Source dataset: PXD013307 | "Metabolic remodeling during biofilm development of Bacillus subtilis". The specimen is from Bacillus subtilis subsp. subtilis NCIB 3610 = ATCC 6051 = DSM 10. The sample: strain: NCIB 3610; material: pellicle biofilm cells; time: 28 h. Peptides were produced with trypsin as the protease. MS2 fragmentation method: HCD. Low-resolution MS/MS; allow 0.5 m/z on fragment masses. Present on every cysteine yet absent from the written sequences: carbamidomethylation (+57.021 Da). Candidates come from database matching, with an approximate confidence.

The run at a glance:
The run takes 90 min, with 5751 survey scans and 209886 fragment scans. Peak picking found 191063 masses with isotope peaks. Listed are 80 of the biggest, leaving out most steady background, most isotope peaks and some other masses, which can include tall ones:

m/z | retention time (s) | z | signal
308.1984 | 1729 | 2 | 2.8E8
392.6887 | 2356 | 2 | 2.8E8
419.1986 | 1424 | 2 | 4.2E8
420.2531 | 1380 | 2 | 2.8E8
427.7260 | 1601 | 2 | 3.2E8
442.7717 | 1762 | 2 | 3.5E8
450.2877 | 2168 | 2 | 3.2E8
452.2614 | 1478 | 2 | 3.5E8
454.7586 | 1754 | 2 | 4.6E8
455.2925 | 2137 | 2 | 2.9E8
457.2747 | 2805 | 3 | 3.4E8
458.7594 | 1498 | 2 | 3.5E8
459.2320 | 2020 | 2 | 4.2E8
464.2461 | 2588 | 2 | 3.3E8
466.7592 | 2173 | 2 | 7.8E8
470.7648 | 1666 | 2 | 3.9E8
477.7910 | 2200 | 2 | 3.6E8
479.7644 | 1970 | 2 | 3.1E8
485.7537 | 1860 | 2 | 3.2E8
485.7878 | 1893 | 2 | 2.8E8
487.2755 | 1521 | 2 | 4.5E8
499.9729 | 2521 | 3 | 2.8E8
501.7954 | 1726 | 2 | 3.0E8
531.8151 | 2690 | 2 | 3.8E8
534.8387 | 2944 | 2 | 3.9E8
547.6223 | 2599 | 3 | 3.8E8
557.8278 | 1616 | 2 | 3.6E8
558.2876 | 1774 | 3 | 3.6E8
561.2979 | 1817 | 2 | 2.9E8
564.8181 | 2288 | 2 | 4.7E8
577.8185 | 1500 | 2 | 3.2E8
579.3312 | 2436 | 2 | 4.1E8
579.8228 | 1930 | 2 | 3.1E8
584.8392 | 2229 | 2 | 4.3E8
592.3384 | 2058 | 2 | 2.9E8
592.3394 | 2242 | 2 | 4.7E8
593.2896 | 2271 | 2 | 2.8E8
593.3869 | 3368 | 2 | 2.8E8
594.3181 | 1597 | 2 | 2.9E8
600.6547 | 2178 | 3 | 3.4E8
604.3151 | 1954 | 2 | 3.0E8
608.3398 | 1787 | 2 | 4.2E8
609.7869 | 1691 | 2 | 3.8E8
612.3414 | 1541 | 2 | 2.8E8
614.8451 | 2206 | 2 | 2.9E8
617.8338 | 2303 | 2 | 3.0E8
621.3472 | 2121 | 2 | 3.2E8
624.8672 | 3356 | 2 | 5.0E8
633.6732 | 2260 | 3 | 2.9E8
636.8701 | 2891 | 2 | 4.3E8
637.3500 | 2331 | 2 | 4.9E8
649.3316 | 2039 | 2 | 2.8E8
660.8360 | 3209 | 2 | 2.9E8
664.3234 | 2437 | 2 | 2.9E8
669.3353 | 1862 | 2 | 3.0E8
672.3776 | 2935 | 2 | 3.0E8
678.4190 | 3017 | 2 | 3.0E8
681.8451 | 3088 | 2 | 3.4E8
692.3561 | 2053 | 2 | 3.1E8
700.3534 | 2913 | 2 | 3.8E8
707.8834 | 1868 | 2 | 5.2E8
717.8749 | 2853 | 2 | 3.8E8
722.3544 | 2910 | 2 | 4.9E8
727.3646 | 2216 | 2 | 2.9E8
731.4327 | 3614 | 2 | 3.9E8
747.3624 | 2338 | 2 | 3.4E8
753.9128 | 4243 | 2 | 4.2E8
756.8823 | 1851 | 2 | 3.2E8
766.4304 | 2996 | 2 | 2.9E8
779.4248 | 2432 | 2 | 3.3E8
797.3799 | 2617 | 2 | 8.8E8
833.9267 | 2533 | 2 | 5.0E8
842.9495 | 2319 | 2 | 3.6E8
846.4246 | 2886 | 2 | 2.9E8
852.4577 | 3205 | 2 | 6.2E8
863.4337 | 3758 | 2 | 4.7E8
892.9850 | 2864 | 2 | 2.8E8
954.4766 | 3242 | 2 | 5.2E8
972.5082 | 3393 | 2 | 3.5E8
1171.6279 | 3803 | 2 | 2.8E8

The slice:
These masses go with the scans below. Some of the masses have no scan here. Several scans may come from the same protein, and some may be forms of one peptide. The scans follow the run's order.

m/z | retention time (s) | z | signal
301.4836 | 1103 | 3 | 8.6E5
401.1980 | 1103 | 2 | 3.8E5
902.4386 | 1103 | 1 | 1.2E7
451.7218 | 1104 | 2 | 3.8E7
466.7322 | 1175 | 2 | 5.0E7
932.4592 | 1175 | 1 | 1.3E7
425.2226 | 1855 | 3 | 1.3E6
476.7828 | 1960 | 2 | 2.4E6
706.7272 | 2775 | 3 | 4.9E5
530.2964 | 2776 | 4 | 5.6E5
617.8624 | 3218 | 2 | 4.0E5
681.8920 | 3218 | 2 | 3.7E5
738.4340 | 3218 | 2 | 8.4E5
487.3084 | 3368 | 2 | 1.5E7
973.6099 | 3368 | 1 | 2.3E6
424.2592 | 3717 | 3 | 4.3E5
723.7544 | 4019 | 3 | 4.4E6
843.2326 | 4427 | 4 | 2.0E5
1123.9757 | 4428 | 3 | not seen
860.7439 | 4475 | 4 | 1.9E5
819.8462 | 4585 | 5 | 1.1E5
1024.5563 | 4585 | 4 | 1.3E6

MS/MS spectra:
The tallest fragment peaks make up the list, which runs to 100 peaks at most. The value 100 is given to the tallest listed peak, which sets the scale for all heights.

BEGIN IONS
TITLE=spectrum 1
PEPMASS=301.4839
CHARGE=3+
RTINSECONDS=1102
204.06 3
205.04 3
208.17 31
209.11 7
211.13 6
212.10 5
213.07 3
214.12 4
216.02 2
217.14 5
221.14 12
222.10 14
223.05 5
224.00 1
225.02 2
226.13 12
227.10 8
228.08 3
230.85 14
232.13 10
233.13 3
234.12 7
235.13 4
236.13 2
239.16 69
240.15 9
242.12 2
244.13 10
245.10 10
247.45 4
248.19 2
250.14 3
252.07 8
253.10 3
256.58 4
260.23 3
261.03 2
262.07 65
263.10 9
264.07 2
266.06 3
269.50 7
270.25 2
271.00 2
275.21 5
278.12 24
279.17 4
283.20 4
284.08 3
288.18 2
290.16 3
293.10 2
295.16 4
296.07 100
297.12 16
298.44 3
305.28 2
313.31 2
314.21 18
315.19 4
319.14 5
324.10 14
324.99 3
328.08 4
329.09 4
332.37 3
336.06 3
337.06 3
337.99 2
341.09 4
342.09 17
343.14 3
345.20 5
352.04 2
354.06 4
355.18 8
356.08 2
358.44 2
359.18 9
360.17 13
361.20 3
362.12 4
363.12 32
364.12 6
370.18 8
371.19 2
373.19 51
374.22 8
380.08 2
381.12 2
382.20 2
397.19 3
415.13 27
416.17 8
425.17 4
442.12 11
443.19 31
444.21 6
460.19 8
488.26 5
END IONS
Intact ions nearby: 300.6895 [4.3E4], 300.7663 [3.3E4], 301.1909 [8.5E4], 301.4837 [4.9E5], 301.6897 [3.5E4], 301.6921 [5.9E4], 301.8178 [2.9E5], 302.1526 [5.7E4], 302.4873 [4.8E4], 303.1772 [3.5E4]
Matches:
1. THGFPTDK - high, 90%
Marked peaks:
| m/z | ion |
|---|---|
| 296.07 | b3 |
| 239.16 | b2 |
| 262.07 | y2 |
| 363.12 | y3 |
| 443.19 | b4 |
| 278.12 | b3-H2O |
| 230.85 | y4^2 |
| 245.10 | y2-NH3 |
| 460.19 | y4 |
| 364.12 | y3+i |
| 444.21 | b4+i |

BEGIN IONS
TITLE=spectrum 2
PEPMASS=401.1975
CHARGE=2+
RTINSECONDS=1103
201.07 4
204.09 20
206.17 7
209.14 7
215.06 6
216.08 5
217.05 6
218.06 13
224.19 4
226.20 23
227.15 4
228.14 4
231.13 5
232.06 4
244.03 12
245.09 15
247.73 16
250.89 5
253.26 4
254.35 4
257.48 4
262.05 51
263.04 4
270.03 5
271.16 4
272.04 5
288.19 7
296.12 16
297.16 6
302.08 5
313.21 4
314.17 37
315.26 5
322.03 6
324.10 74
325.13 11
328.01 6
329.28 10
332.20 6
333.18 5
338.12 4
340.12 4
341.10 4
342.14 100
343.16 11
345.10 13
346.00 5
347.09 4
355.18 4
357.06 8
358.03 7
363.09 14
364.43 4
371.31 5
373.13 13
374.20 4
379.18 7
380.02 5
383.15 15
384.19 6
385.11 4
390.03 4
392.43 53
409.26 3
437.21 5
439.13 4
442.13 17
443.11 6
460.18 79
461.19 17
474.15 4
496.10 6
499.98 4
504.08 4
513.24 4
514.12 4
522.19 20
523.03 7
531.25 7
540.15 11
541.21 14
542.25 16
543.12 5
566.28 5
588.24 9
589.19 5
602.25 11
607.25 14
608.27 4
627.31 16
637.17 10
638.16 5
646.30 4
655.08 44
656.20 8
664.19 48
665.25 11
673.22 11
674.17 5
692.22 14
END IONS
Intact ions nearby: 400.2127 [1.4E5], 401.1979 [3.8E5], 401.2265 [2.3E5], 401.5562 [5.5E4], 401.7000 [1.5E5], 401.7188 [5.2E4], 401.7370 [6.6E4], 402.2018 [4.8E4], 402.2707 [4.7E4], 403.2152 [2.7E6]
Relative to scan 1, the neutral mass is about 101.05 Da lighter. The two peak together, so the shorter may have broken off the longer in the ion source. Shared peaks include scan 1's y2, y3 and y4. Moved by the same mass: scan 1's b4 to 342.14 (b3 here).
Matches:
1. HGFPTDK - very high, 99%
Marked peaks:
| m/z | ion |
|---|---|
| 342.14 | b3 |
| 460.18 | y4 |
| 324.10 | b3-H2O |
| 392.43 | p-H2O^2 |
| 262.05 | y2 |
| 664.19 | y6 |
| 655.08 | b6 |
| 314.17 | a3 |
| 522.19 | b5-H2O |
| 442.13 | y4-H2O |
| 461.19 | y4+i |
| 607.25 | y5 |
| 363.09 | y3 |
| 345.10 | y3-H2O |
| 244.03 | y2-H2O |
| 540.15 | b5 |
| 665.25 | y6+i |
| 637.17 | b6-H2O |
| 656.20 | b6+i |
| 523.03 | b5-H2O+i |
| 638.16 | b6-H2O+i |
| 608.27 | y5+i |
| 439.13 | b4 |

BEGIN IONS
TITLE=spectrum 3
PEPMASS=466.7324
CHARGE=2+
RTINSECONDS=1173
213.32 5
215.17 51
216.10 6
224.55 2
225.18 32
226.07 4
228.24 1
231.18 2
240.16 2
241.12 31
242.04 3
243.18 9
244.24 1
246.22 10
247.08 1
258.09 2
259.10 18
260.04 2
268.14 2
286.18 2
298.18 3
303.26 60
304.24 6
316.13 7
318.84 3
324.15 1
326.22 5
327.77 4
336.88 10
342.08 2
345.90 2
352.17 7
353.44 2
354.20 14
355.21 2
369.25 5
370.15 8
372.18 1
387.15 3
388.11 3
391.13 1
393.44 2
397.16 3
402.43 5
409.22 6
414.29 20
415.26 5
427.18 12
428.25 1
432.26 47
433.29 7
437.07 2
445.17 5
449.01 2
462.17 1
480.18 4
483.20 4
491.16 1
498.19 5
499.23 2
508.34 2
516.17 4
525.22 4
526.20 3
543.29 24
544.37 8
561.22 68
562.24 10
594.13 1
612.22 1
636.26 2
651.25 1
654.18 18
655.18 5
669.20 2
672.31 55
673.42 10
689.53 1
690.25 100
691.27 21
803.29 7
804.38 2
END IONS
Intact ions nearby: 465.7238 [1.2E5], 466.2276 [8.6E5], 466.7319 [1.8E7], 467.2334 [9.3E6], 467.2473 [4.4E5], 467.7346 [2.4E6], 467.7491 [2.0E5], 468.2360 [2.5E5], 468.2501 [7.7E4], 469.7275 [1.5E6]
Matches:
1. ELEEEGVK - very high, 99%
Marked peaks:
| m/z | ion |
|---|---|
| 690.25 | y6 |
| 561.22 | y5 |
| 303.26 | y3 |
| 215.17 | a2 |
| 432.26 | y4 |
| 225.18 | b2-H2O |
| 543.29 | y5-H2O |
| 691.27 | y6+i |
| 414.29 | y4-H2O |
| 354.20 | b3-H2O |
| 562.24 | y5+i |
| 336.88 | y6-H2O^2 |
| 246.22 | y2 |
| 243.18 | b2 |
| 433.29 | y4+i |
| 483.20 | b4-H2O |
| 286.18 | y3-NH3 |
| 355.21 | b3-H2O+i |

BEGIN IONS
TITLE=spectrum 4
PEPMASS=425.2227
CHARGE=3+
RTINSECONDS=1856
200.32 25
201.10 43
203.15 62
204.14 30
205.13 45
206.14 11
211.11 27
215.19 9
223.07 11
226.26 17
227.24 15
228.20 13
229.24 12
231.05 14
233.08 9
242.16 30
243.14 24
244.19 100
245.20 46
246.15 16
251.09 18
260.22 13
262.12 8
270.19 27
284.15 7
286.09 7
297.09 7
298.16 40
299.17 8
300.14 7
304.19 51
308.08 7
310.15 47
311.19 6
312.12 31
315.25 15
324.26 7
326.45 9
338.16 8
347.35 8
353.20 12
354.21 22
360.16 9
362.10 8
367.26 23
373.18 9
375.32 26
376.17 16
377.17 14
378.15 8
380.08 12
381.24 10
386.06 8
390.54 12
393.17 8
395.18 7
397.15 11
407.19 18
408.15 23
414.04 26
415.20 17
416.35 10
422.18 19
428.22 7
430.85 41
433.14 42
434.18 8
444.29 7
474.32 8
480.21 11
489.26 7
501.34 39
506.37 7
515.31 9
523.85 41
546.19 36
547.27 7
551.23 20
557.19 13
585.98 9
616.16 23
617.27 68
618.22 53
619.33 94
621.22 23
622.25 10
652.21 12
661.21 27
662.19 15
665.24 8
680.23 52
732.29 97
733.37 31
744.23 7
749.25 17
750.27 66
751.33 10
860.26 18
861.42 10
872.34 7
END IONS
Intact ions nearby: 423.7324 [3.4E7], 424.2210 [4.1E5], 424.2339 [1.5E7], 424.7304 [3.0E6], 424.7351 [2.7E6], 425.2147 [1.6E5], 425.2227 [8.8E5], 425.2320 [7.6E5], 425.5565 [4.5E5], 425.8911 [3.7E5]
Matches:
1. NIWKADLEER - very high, 99%
Marked peaks:
| m/z | ion |
|---|---|
| 732.29 | y6 |
| 304.19 | y2 |
| 433.14 | y3 |
| 430.85 | y7^2 |
| 523.85 | y8^2 |
| 546.19 | y4 |
| 733.37 | y6+i |
| 661.21 | y5 |
| 414.04 | b3 |
| 860.26 | y7 |
| 662.19 | y5+i |
| 397.15 | b3-NH3 |
| 861.42 | y7+i |
| 434.18 | y3+i |
| 386.06 | a3 |
| 547.27 | y4+i |
| 286.09 | y2-H2O |

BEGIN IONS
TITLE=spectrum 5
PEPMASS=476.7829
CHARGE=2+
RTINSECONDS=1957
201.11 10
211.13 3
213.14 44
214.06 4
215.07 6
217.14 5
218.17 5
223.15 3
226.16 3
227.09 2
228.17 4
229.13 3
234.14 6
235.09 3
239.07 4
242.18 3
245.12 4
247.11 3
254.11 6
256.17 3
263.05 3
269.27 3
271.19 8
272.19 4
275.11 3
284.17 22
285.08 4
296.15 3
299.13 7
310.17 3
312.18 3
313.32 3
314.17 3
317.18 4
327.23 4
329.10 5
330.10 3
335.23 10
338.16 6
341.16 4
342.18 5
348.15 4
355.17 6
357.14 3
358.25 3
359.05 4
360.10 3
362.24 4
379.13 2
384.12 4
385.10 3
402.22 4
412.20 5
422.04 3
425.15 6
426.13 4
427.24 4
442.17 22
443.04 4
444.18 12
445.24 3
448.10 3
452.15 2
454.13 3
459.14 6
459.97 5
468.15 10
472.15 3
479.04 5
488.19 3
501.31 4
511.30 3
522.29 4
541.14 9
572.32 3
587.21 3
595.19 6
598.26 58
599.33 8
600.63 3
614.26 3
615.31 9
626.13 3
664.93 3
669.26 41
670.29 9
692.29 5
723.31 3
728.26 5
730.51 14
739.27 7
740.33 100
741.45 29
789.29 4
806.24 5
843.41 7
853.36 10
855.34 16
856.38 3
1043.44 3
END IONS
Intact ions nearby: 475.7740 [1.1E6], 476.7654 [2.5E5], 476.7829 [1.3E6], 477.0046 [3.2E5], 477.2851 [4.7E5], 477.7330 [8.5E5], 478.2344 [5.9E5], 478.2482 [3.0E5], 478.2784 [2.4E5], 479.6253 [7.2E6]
Matches: no peptide assigned

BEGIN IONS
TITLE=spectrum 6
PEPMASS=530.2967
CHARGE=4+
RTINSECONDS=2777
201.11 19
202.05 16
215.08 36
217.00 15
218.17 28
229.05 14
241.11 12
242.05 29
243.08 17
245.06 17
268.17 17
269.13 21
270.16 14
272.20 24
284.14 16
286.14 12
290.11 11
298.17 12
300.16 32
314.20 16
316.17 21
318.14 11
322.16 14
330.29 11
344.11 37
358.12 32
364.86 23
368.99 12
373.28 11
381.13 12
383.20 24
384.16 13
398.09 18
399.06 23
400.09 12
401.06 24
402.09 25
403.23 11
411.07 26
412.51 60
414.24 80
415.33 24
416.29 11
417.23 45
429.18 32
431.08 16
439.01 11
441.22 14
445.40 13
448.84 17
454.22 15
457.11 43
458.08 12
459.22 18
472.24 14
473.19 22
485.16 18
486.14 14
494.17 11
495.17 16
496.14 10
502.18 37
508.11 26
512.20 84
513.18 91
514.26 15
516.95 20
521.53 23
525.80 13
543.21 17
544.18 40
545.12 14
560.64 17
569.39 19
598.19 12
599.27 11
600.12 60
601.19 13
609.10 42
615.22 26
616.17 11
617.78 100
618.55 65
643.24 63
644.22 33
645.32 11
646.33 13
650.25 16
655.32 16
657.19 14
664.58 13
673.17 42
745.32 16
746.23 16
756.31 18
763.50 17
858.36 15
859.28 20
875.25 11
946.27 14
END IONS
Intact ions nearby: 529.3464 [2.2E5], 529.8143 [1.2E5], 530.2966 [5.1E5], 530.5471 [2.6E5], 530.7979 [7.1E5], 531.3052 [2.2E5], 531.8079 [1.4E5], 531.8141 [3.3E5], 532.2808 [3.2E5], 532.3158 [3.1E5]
Matches:
1. VDELWIQPSSSLLHVPVAK - very high, 99%
Marked peaks:
| m/z | ion |
|---|---|
| 617.78 | y12^2 |
| 513.18 | y5 |
| 414.24 | y4 |
| 643.24 | b5 |
| 412.51 | y12^3 |
| 457.11 | b4 |
| 344.11 | b3 |
| 215.08 | b2 |
| 644.22 | b5+i |
| 218.17 | y2 |
| 415.33 | y4+i |
| 316.17 | a3 |
| 569.39 | y11^2 or b10-H2O^2 |
| 201.11 | y2-NH3 |
| 756.31 | b6 |
| 763.50 | y7 |
| 514.26 | y5+i |
| 458.08 | b4+i |

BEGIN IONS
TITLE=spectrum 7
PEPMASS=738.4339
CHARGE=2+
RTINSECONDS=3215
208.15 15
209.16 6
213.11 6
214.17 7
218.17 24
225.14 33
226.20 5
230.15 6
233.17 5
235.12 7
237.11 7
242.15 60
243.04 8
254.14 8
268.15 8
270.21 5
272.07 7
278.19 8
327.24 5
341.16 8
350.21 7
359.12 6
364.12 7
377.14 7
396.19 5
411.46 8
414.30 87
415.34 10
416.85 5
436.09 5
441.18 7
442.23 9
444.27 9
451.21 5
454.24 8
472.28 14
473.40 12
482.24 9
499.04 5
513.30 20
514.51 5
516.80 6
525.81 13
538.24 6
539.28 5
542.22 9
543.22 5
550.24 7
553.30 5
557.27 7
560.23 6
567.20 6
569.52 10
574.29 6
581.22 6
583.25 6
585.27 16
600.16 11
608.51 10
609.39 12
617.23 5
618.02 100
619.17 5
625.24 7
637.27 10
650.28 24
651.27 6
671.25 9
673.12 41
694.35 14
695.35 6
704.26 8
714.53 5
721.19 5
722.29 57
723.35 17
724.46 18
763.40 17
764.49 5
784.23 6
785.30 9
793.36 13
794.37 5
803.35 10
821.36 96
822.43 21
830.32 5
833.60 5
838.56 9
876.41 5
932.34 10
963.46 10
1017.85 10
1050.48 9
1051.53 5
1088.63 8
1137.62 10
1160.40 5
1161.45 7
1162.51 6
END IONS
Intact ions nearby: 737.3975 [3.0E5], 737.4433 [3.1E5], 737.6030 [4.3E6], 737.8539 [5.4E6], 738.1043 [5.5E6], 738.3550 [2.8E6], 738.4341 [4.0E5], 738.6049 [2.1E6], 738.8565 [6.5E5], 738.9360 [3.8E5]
Relative to scan 6, the neutral mass is about 642.30 Da lighter. The peaks in common include scan 6's y2, y4, y7 and y12^2.
Matches:
1. IQPSSSLLHVPVAK - very high, 99%
Marked peaks:
| m/z | ion |
|---|---|
| 618.02 | y12^2 |
| 414.30 | y4 |
| 242.15 | b2 |
| 673.12 | y13-H2O^2 |
| 225.14 | b2-NH3 |
| 650.28 | y6 |
| 218.17 | y2 |
| 513.30 | y5 or b5 |
| 763.40 | y7 |
| 525.81 | y10^2 |
| 600.16 | b6 |
| 963.46 | y9 or b9 |
| 1137.62 | y11 |
| 415.34 | y4+i |
| 569.52 | y11^2 |
| 482.24 | y9^2 or b9^2 |
| 1050.48 | y10 |
| 214.17 | a2 |
| 651.27 | y6+i |
| 583.25 | b6-NH3 |
| 396.19 | y4-H2O |
| 876.41 | y8 |
| 764.49 | y7+i |
| 1051.53 | y10+i |

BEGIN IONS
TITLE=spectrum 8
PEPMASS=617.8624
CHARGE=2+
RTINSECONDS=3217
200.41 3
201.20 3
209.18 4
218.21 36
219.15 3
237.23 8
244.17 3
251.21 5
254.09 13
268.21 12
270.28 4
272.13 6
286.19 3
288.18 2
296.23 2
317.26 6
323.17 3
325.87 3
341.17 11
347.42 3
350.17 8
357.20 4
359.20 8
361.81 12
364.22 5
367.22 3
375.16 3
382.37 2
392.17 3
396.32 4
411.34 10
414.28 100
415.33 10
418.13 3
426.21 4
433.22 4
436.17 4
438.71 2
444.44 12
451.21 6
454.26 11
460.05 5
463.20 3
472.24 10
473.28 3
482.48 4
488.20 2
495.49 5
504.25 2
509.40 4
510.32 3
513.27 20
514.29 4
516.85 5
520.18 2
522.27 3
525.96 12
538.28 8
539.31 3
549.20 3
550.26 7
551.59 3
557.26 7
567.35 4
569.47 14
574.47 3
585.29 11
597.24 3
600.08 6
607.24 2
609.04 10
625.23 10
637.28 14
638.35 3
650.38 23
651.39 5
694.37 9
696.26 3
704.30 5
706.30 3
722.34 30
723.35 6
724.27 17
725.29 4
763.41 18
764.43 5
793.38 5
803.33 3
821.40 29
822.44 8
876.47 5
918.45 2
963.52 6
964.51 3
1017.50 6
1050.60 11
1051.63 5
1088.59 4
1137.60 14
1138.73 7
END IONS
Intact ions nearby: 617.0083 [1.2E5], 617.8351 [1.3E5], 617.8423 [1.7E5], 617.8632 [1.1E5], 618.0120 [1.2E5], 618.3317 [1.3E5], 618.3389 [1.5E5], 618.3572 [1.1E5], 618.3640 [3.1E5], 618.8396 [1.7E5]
Against scan 7, the neutral mass is about 241.14 Da lighter. The two peak together, so the shorter may have broken off the longer in the ion source. Shared peaks include that scan's y4, y6, y7, y8, y10, y10^2, y11 and y11^2. Shifted by that mass: that scan's b6 to 359.20 (b4 here).
Matches:
1. PSSSLLHVPVAK - very high, 99%
Marked peaks:
| m/z | ion |
|---|---|
| 414.28 | y4 |
| 218.21 | y2 |
| 722.34 | b7 |
| 821.40 | b8 |
| 650.38 | y6 |
| 513.27 | y5 |
| 763.41 | y7 |
| 1137.60 | y11 |
| 569.47 | y11^2 |
| 254.09 | b3-H2O |
| 361.81 | b7^2 |
| 525.96 | y10^2 |
| 1050.60 | y10 |
| 341.17 | b4-H2O |
| 585.29 | b6 |
| 454.26 | b5-H2O |
| 411.34 | b8^2 |
| 415.33 | y4+i |
| 609.04 | p-H2O^2 |
| 472.24 | b5 |
| 694.37 | a7 |
| 822.44 | b8+i |
| 359.20 | b4 |
| 1138.73 | y11+i |
| 272.13 | b3 |
| 317.26 | y3 |
| 963.52 | y9 |
| 723.35 | b7+i |
| 1017.50 | b10 |
| 876.47 | y8 |
| 1051.63 | y10+i |
| 704.30 | b7-H2O |
| 651.39 | y6+i |
| 764.43 | y7+i |
| 567.35 | b6-H2O |
| 1088.59 | b11 |
| 514.29 | y5+i |
| 803.33 | b8-H2O |
| 244.17 | a3 |
| 473.28 | b5+i |
| 964.51 | y9+i |
| 918.45 | b9 |

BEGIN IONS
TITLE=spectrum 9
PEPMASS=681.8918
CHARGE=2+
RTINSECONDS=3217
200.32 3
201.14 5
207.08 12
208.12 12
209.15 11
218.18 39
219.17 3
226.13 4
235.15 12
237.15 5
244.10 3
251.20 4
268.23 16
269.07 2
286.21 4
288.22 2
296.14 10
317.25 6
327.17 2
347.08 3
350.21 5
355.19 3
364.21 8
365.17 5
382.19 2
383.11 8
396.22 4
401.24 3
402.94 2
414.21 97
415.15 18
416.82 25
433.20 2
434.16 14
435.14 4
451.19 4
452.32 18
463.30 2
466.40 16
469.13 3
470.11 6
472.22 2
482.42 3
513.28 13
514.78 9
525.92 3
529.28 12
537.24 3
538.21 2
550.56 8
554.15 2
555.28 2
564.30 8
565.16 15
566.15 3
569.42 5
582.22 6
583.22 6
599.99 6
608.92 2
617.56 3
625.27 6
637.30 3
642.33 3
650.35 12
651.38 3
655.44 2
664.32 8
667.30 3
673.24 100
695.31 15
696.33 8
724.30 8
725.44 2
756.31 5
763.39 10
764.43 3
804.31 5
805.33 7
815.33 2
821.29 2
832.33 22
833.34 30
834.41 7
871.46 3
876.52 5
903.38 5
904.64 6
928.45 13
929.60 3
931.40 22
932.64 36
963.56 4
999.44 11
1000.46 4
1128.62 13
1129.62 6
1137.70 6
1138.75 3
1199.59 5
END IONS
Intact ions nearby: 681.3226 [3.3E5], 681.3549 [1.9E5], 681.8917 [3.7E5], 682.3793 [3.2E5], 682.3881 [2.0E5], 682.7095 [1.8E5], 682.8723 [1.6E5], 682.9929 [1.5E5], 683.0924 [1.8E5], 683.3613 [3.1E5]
Relative to scan 7, this peptide measures about 113.08 Da lighter. The two peak together, so the shorter may have broken off the longer in the ion source. Shared peaks include that scan's y2, y4, y6, y7, y8 and y11.
Matches:
1. QPSSSLLHVPVAK - very high, 99%
Marked peaks:
| m/z | ion |
|---|---|
| 673.24 | p-H2O^2 |
| 414.21 | y4 |
| 218.18 | y2 |
| 833.34 | b8-NH3 |
| 832.33 | b8-H2O |
| 931.40 | b9-H2O |
| 415.15 | y4+i |
| 695.31 | b7-H2O |
| 513.28 | y5 |
| 1128.62 | b11-NH3 |
| 650.35 | y6 |
| 296.14 | b3-NH3 |
| 763.39 | y7 |
| 383.11 | b4-NH3 |
| 834.41 | b8-NH3+i |
| 1137.70 | y11 |
| 1129.62 | b11-NH3+i |
| 583.22 | b6-NH3 |
| 582.22 | b6-H2O |
| 470.11 | b5-NH3 |
| 317.25 | y3 |
| 876.52 | y8 |
| 1199.59 | b12-NH3 |
| 201.14 | y2-NH3 |
| 963.56 | y9 |
| 226.13 | b2 |
| 396.22 | y4-H2O |
| 764.43 | y7+i |
| 1138.75 | y11+i |
| 651.38 | y6+i |
| 469.13 | b5-H2O |

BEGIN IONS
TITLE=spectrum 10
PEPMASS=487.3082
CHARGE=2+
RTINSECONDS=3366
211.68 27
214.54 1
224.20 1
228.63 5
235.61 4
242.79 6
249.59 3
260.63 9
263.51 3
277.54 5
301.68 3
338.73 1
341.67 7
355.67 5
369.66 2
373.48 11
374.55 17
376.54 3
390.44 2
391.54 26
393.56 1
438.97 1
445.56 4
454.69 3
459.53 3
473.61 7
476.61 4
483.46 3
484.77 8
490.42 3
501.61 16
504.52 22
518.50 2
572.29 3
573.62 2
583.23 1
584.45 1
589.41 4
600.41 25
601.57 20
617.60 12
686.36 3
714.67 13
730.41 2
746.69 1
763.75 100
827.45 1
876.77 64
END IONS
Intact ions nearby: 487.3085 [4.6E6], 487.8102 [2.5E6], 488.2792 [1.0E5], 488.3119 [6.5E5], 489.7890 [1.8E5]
Matches:
1. PLYVQLLK - very high, 99%
Marked peaks:
| m/z | ion |
|---|---|
| 763.75 | y6 |
| 876.77 | y7 |
| 601.57 | b5 |
| 374.55 | b3 |
| 501.61 | y4 |
| 714.67 | b6 |
| 373.48 | y3 |
| 260.63 | y2 |
| 473.61 | b4 |
| 445.56 | a4 |

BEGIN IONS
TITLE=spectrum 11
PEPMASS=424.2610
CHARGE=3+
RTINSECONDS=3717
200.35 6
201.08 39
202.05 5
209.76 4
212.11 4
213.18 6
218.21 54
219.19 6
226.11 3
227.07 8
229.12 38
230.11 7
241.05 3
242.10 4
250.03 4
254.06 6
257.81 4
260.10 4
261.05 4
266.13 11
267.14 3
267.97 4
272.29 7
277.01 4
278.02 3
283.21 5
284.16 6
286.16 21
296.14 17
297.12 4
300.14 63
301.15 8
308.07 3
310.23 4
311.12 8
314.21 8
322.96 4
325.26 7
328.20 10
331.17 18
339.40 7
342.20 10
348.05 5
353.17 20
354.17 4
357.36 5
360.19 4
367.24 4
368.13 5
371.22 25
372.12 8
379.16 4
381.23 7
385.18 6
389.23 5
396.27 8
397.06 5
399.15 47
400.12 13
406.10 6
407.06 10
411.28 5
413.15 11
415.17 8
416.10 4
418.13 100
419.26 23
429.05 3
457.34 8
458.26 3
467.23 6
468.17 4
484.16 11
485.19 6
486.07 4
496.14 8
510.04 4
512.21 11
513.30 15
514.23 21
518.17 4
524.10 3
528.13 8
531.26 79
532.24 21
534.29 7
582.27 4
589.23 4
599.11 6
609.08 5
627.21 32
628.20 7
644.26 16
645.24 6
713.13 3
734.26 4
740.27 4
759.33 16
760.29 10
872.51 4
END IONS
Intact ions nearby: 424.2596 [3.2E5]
Matches:
1. LDAVLDILSIAK - low, 50%
2. LDAVLDIISIAK - low, 50%
Marked peaks (top candidate):
| m/z | ion |
|---|---|
| 418.13 | y4 |
| 531.26 | y5 |
| 300.14 | b3 |
| 218.21 | y2 |
| 399.15 | b4 |
| 201.08 | a2 |
| 229.12 | b2 |
| 627.21 | b6 |
| 419.26 | y4+i |
| 532.24 | y5+i |
| 514.23 | y5-NH3 |
| 331.17 | y3 |
| 759.33 | y7 |
| 644.26 | y6 |
| 512.21 | b5 |
| 266.13 | y5^2 |
| 760.29 | y7+i |
| 628.20 | b6+i |
| 645.24 | y6+i |
| 872.51 | y8 |
| 740.27 | b7 |

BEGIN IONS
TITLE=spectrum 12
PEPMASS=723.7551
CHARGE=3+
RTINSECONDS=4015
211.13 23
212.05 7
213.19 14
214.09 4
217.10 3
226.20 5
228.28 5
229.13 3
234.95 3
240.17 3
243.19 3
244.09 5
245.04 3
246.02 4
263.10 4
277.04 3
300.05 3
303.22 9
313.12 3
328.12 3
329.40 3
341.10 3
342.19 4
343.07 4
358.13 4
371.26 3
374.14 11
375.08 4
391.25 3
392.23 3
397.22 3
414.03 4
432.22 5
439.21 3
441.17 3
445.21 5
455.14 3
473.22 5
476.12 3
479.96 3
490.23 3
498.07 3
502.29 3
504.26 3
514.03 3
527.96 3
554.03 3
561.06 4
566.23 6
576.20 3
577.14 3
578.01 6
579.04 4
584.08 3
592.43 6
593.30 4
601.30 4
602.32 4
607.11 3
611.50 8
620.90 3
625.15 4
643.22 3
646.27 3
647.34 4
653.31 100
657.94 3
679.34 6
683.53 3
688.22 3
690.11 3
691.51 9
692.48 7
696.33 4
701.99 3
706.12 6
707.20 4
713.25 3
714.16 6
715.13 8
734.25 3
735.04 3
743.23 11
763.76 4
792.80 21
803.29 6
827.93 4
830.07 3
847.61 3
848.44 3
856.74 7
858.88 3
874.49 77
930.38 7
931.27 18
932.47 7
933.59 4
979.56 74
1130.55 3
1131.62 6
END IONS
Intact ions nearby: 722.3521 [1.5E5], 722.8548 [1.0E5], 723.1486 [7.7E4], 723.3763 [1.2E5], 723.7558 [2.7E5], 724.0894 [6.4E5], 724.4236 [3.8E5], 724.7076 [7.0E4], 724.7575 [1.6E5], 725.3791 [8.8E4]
Matches:
1. LVPLYVQLLK[+70.0419]ELEEEGVK - very low, 35%
Marked peaks:
| m/z | ion |
|---|---|
| 653.31 | y16^3 |
| 792.80 | y13^2 |
| 213.19 | b2 |
| 743.23 | y12^2 |
| 303.22 | y3 |
| 432.22 | y4 |
| 1130.55 | y9 |

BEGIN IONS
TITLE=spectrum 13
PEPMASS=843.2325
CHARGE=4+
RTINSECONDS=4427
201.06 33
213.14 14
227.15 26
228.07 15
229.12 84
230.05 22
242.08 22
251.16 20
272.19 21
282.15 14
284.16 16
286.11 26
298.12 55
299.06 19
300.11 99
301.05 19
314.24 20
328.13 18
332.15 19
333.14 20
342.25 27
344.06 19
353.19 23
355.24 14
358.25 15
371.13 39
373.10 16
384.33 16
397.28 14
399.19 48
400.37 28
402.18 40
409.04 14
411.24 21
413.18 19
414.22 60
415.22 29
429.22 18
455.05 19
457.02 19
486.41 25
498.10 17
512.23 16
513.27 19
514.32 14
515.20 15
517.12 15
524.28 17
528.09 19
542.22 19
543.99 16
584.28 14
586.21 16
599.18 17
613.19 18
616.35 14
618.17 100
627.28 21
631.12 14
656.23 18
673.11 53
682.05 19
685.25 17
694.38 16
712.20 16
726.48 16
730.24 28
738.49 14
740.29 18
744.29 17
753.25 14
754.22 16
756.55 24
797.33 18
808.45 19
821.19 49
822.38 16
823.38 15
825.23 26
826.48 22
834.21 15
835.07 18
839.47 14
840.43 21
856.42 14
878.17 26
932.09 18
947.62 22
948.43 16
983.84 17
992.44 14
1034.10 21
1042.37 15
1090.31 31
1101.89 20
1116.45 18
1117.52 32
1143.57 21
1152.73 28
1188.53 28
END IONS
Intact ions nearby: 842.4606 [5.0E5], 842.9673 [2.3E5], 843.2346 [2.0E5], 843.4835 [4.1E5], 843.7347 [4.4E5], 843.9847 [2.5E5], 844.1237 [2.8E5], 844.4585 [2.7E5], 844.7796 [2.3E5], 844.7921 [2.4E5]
Matches:
1. LDAVLDILSIAKVDELWIQPSSSLLHVPVAK - low, 45%
2. LDAVLDIISIAKVDELWIQPSSSLLHVPVAK - low, 45%
Marked peaks (top candidate):
| m/z | ion |
|---|---|
| 300.11 | b3 |
| 229.12 | b2 |
| 414.22 | y4 |
| 399.19 | b4 |
| 201.06 | a2 |
| 1117.52 | b20^2 |
| 272.19 | a3 |
| 627.28 | b6 |
| 513.27 | y5 |
| 740.29 | b7 |
| 512.23 | b5 |
| 282.15 | b3-H2O |

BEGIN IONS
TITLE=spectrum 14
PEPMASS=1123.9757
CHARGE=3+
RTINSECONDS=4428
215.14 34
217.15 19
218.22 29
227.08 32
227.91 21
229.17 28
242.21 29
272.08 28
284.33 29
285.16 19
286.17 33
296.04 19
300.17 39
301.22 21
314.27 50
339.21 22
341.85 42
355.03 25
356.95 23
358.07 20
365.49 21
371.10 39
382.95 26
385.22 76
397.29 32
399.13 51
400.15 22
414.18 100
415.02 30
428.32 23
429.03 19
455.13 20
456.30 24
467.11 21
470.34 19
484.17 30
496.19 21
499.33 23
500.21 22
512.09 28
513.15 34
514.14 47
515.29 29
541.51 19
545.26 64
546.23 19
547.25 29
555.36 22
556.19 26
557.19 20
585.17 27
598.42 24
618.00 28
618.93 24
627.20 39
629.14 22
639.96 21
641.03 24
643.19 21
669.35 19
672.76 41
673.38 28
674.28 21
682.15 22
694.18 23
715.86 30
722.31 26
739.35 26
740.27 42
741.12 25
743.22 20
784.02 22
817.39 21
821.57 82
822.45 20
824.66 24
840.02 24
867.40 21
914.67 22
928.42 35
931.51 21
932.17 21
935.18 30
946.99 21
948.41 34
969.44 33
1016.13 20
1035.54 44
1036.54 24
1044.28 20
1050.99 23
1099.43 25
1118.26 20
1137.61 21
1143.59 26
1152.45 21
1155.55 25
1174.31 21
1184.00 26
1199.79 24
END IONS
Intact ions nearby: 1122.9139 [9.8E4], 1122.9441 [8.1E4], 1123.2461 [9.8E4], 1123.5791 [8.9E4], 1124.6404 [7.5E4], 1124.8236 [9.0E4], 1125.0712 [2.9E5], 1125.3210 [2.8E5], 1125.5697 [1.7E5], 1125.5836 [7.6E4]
Matches:
1. LDAVLDILSIAKVDELWIQPSSSLLHVPVAK - low, 45%
2. LDAVLDIISIAKVDELWIQPSSSLLHVPVAK - low, 45%
Marked peaks (top candidate):
| m/z | ion |
|---|---|
| 414.18 | y4 |
| 399.13 | b4 |
| 1035.54 | b10-H2O |
| 740.27 | b7 |
| 627.20 | b6 |
| 948.41 | b17^2 |
| 513.15 | y5 |
| 415.02 | y4+i |
| 484.17 | a5 |
| 272.08 | a3 |
| 722.31 | b7-H2O |
| 741.12 | b7+i |
| 1036.54 | b10-H2O+i |
| 1137.61 | y11 |
| 496.19 | y5-NH3 |

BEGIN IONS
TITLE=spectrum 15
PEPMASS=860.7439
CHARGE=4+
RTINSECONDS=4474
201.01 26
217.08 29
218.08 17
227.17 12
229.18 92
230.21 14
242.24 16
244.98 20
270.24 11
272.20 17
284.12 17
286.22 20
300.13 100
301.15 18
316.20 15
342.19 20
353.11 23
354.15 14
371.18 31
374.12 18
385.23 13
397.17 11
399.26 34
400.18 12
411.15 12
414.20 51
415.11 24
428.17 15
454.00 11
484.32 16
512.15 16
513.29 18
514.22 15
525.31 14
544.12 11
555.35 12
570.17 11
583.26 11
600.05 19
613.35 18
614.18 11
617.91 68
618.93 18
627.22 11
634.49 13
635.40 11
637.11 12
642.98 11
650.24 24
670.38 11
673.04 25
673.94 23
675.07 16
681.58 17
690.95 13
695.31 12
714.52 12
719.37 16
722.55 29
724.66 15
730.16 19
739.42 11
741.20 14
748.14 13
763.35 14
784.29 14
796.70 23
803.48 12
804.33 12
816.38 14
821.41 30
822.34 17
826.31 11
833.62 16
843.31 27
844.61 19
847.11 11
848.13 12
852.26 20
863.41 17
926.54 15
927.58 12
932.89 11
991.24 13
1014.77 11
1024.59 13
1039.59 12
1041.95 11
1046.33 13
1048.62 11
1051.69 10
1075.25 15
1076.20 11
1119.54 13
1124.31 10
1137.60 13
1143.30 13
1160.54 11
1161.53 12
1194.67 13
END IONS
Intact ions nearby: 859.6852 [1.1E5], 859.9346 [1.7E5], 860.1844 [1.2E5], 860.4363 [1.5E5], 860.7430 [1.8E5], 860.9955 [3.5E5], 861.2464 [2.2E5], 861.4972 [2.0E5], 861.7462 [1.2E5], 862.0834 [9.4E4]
Matches:
1. LDAVLDILSIAK[+70.0419]VDELWIQPSSSLLHVPVAK - very low, 35%
2. LDAVLDIISIAK[+70.0419]VDELWIQPSSSLLHVPVAK - very low, 35%
Marked peaks (top candidate):
| m/z | ion |
|---|---|
| 300.13 | b3 |
| 229.18 | b2 |
| 617.91 | y12^2 |
| 414.20 | y4 |
| 399.26 | b4 |
| 371.18 | a4 or b7^2 |
| 201.01 | a2 or y2-NH3 |
| 650.24 | y6 |
| 513.29 | y5 |
| 272.20 | a3 |
| 833.62 | b15^2 |
| 512.15 | b5 |
| 763.35 | y7 |
| 1137.60 | y11 |
| 400.18 | b4+i |
| 1039.59 | b18^2 |
| 627.22 | b6 |

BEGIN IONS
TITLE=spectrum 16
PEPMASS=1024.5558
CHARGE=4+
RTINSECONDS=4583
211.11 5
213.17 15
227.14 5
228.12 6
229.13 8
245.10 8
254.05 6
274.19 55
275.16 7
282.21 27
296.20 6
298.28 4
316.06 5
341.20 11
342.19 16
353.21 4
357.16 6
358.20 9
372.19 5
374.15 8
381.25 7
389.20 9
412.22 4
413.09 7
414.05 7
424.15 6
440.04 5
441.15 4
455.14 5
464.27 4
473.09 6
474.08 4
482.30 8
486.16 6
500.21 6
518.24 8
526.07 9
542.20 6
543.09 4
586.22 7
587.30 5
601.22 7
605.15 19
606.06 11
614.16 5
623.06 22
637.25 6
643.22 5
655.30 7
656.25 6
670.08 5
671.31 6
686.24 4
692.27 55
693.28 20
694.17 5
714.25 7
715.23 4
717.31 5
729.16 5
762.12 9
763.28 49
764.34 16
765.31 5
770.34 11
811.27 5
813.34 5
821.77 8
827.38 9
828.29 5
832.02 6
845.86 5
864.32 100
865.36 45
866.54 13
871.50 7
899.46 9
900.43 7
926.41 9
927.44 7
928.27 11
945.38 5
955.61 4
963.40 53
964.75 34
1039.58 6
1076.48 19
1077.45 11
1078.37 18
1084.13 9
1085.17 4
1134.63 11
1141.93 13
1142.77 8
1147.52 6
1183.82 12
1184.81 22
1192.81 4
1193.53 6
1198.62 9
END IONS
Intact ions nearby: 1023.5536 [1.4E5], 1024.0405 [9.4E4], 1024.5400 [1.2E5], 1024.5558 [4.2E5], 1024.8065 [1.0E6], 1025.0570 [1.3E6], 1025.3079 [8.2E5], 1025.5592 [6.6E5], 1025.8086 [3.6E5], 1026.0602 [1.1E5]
Matches:
1. LVPLYVQLLKELEEEGVKWVQIDEPALVTASSEDVR - very high, 99%
Marked peaks:
| m/z | ion |
|---|---|
| 864.32 | y8 |
| 692.27 | y6 |
| 274.19 | y2 |
| 963.40 | y9 |
| 763.28 | y7 |
| 865.36 | y8+i |
| 282.21 | a3 |
| 693.28 | y6+i |
| 605.15 | y5 |
| 1076.48 | y10 |
| 764.34 | y7+i |
| 213.17 | b2 |
| 1183.82 | b20^2 |
| 1077.45 | y10+i |
| 1134.63 | b19^2 |
| 926.41 | b8 |
| 899.46 | b15^2 |
| 389.20 | y3 |
| 518.24 | y4 |
| 586.22 | b5 |
| 1147.52 | y11 |
| 500.21 | y4-H2O |
| 1039.58 | b9 |
| 945.38 | y9-H2O |
| 813.34 | b7 |

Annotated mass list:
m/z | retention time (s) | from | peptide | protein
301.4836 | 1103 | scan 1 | THGFPTDK | metE
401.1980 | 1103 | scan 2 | HGFPTDK | metE
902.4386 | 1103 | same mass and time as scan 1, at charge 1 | THGFPTDK | metE
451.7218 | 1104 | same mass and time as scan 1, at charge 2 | THGFPTDK | metE
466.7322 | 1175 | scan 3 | ELEEEGVK | metE
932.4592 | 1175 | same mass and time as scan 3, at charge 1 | ELEEEGVK | metE
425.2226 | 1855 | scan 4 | NIWKADLEER | metE
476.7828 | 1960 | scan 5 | unassigned | -
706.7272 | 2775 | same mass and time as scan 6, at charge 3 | VDELWIQPSSSLLHVPVAK | metE
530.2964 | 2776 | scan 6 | VDELWIQPSSSLLHVPVAK | metE
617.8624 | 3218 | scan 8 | PSSSLLHVPVAK | metE
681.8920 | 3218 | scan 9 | QPSSSLLHVPVAK | metE
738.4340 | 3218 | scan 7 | IQPSSSLLHVPVAK | metE
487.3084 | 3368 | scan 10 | PLYVQLLK | metE
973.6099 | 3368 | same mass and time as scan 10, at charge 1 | PLYVQLLK | metE
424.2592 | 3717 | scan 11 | LDAVLDILSIAK (I or L uncertain) | metE
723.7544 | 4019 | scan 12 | LVPLYVQLLK[+70.0419]ELEEEGVK (only a guess) | metE, if the peptide is right
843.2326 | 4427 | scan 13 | LDAVLDILSIAKVDELWIQPSSSLLHVPVAK (I or L uncertain) | metE
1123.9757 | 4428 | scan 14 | LDAVLDILSIAKVDELWIQPSSSLLHVPVAK (I or L uncertain) | metE
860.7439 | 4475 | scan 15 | LDAVLDILSIAK[+70.0419]VDELWIQPSSSLLHVPVAK (only a guess) | metE, if the peptide is right
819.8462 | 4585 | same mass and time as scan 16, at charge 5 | LVPLYVQLLKELEEEGVKWVQIDEPALVTASSEDVR | metE
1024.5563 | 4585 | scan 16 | LVPLYVQLLKELEEEGVKWVQIDEPALVTASSEDVR | metE

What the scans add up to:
- Scans 1, 2, 3, 4, 6, 7, 8, 9, 10, 11, 13, 14 and 16: 12 peptides of 5-methyltetrahydropteroyltriglutamate--homocysteine methyltransferase (metE, P80877). These scans cover residues 182-217, 275-282 and 293-333 of its 762 residues. Scans 12 and 15 may belong here too.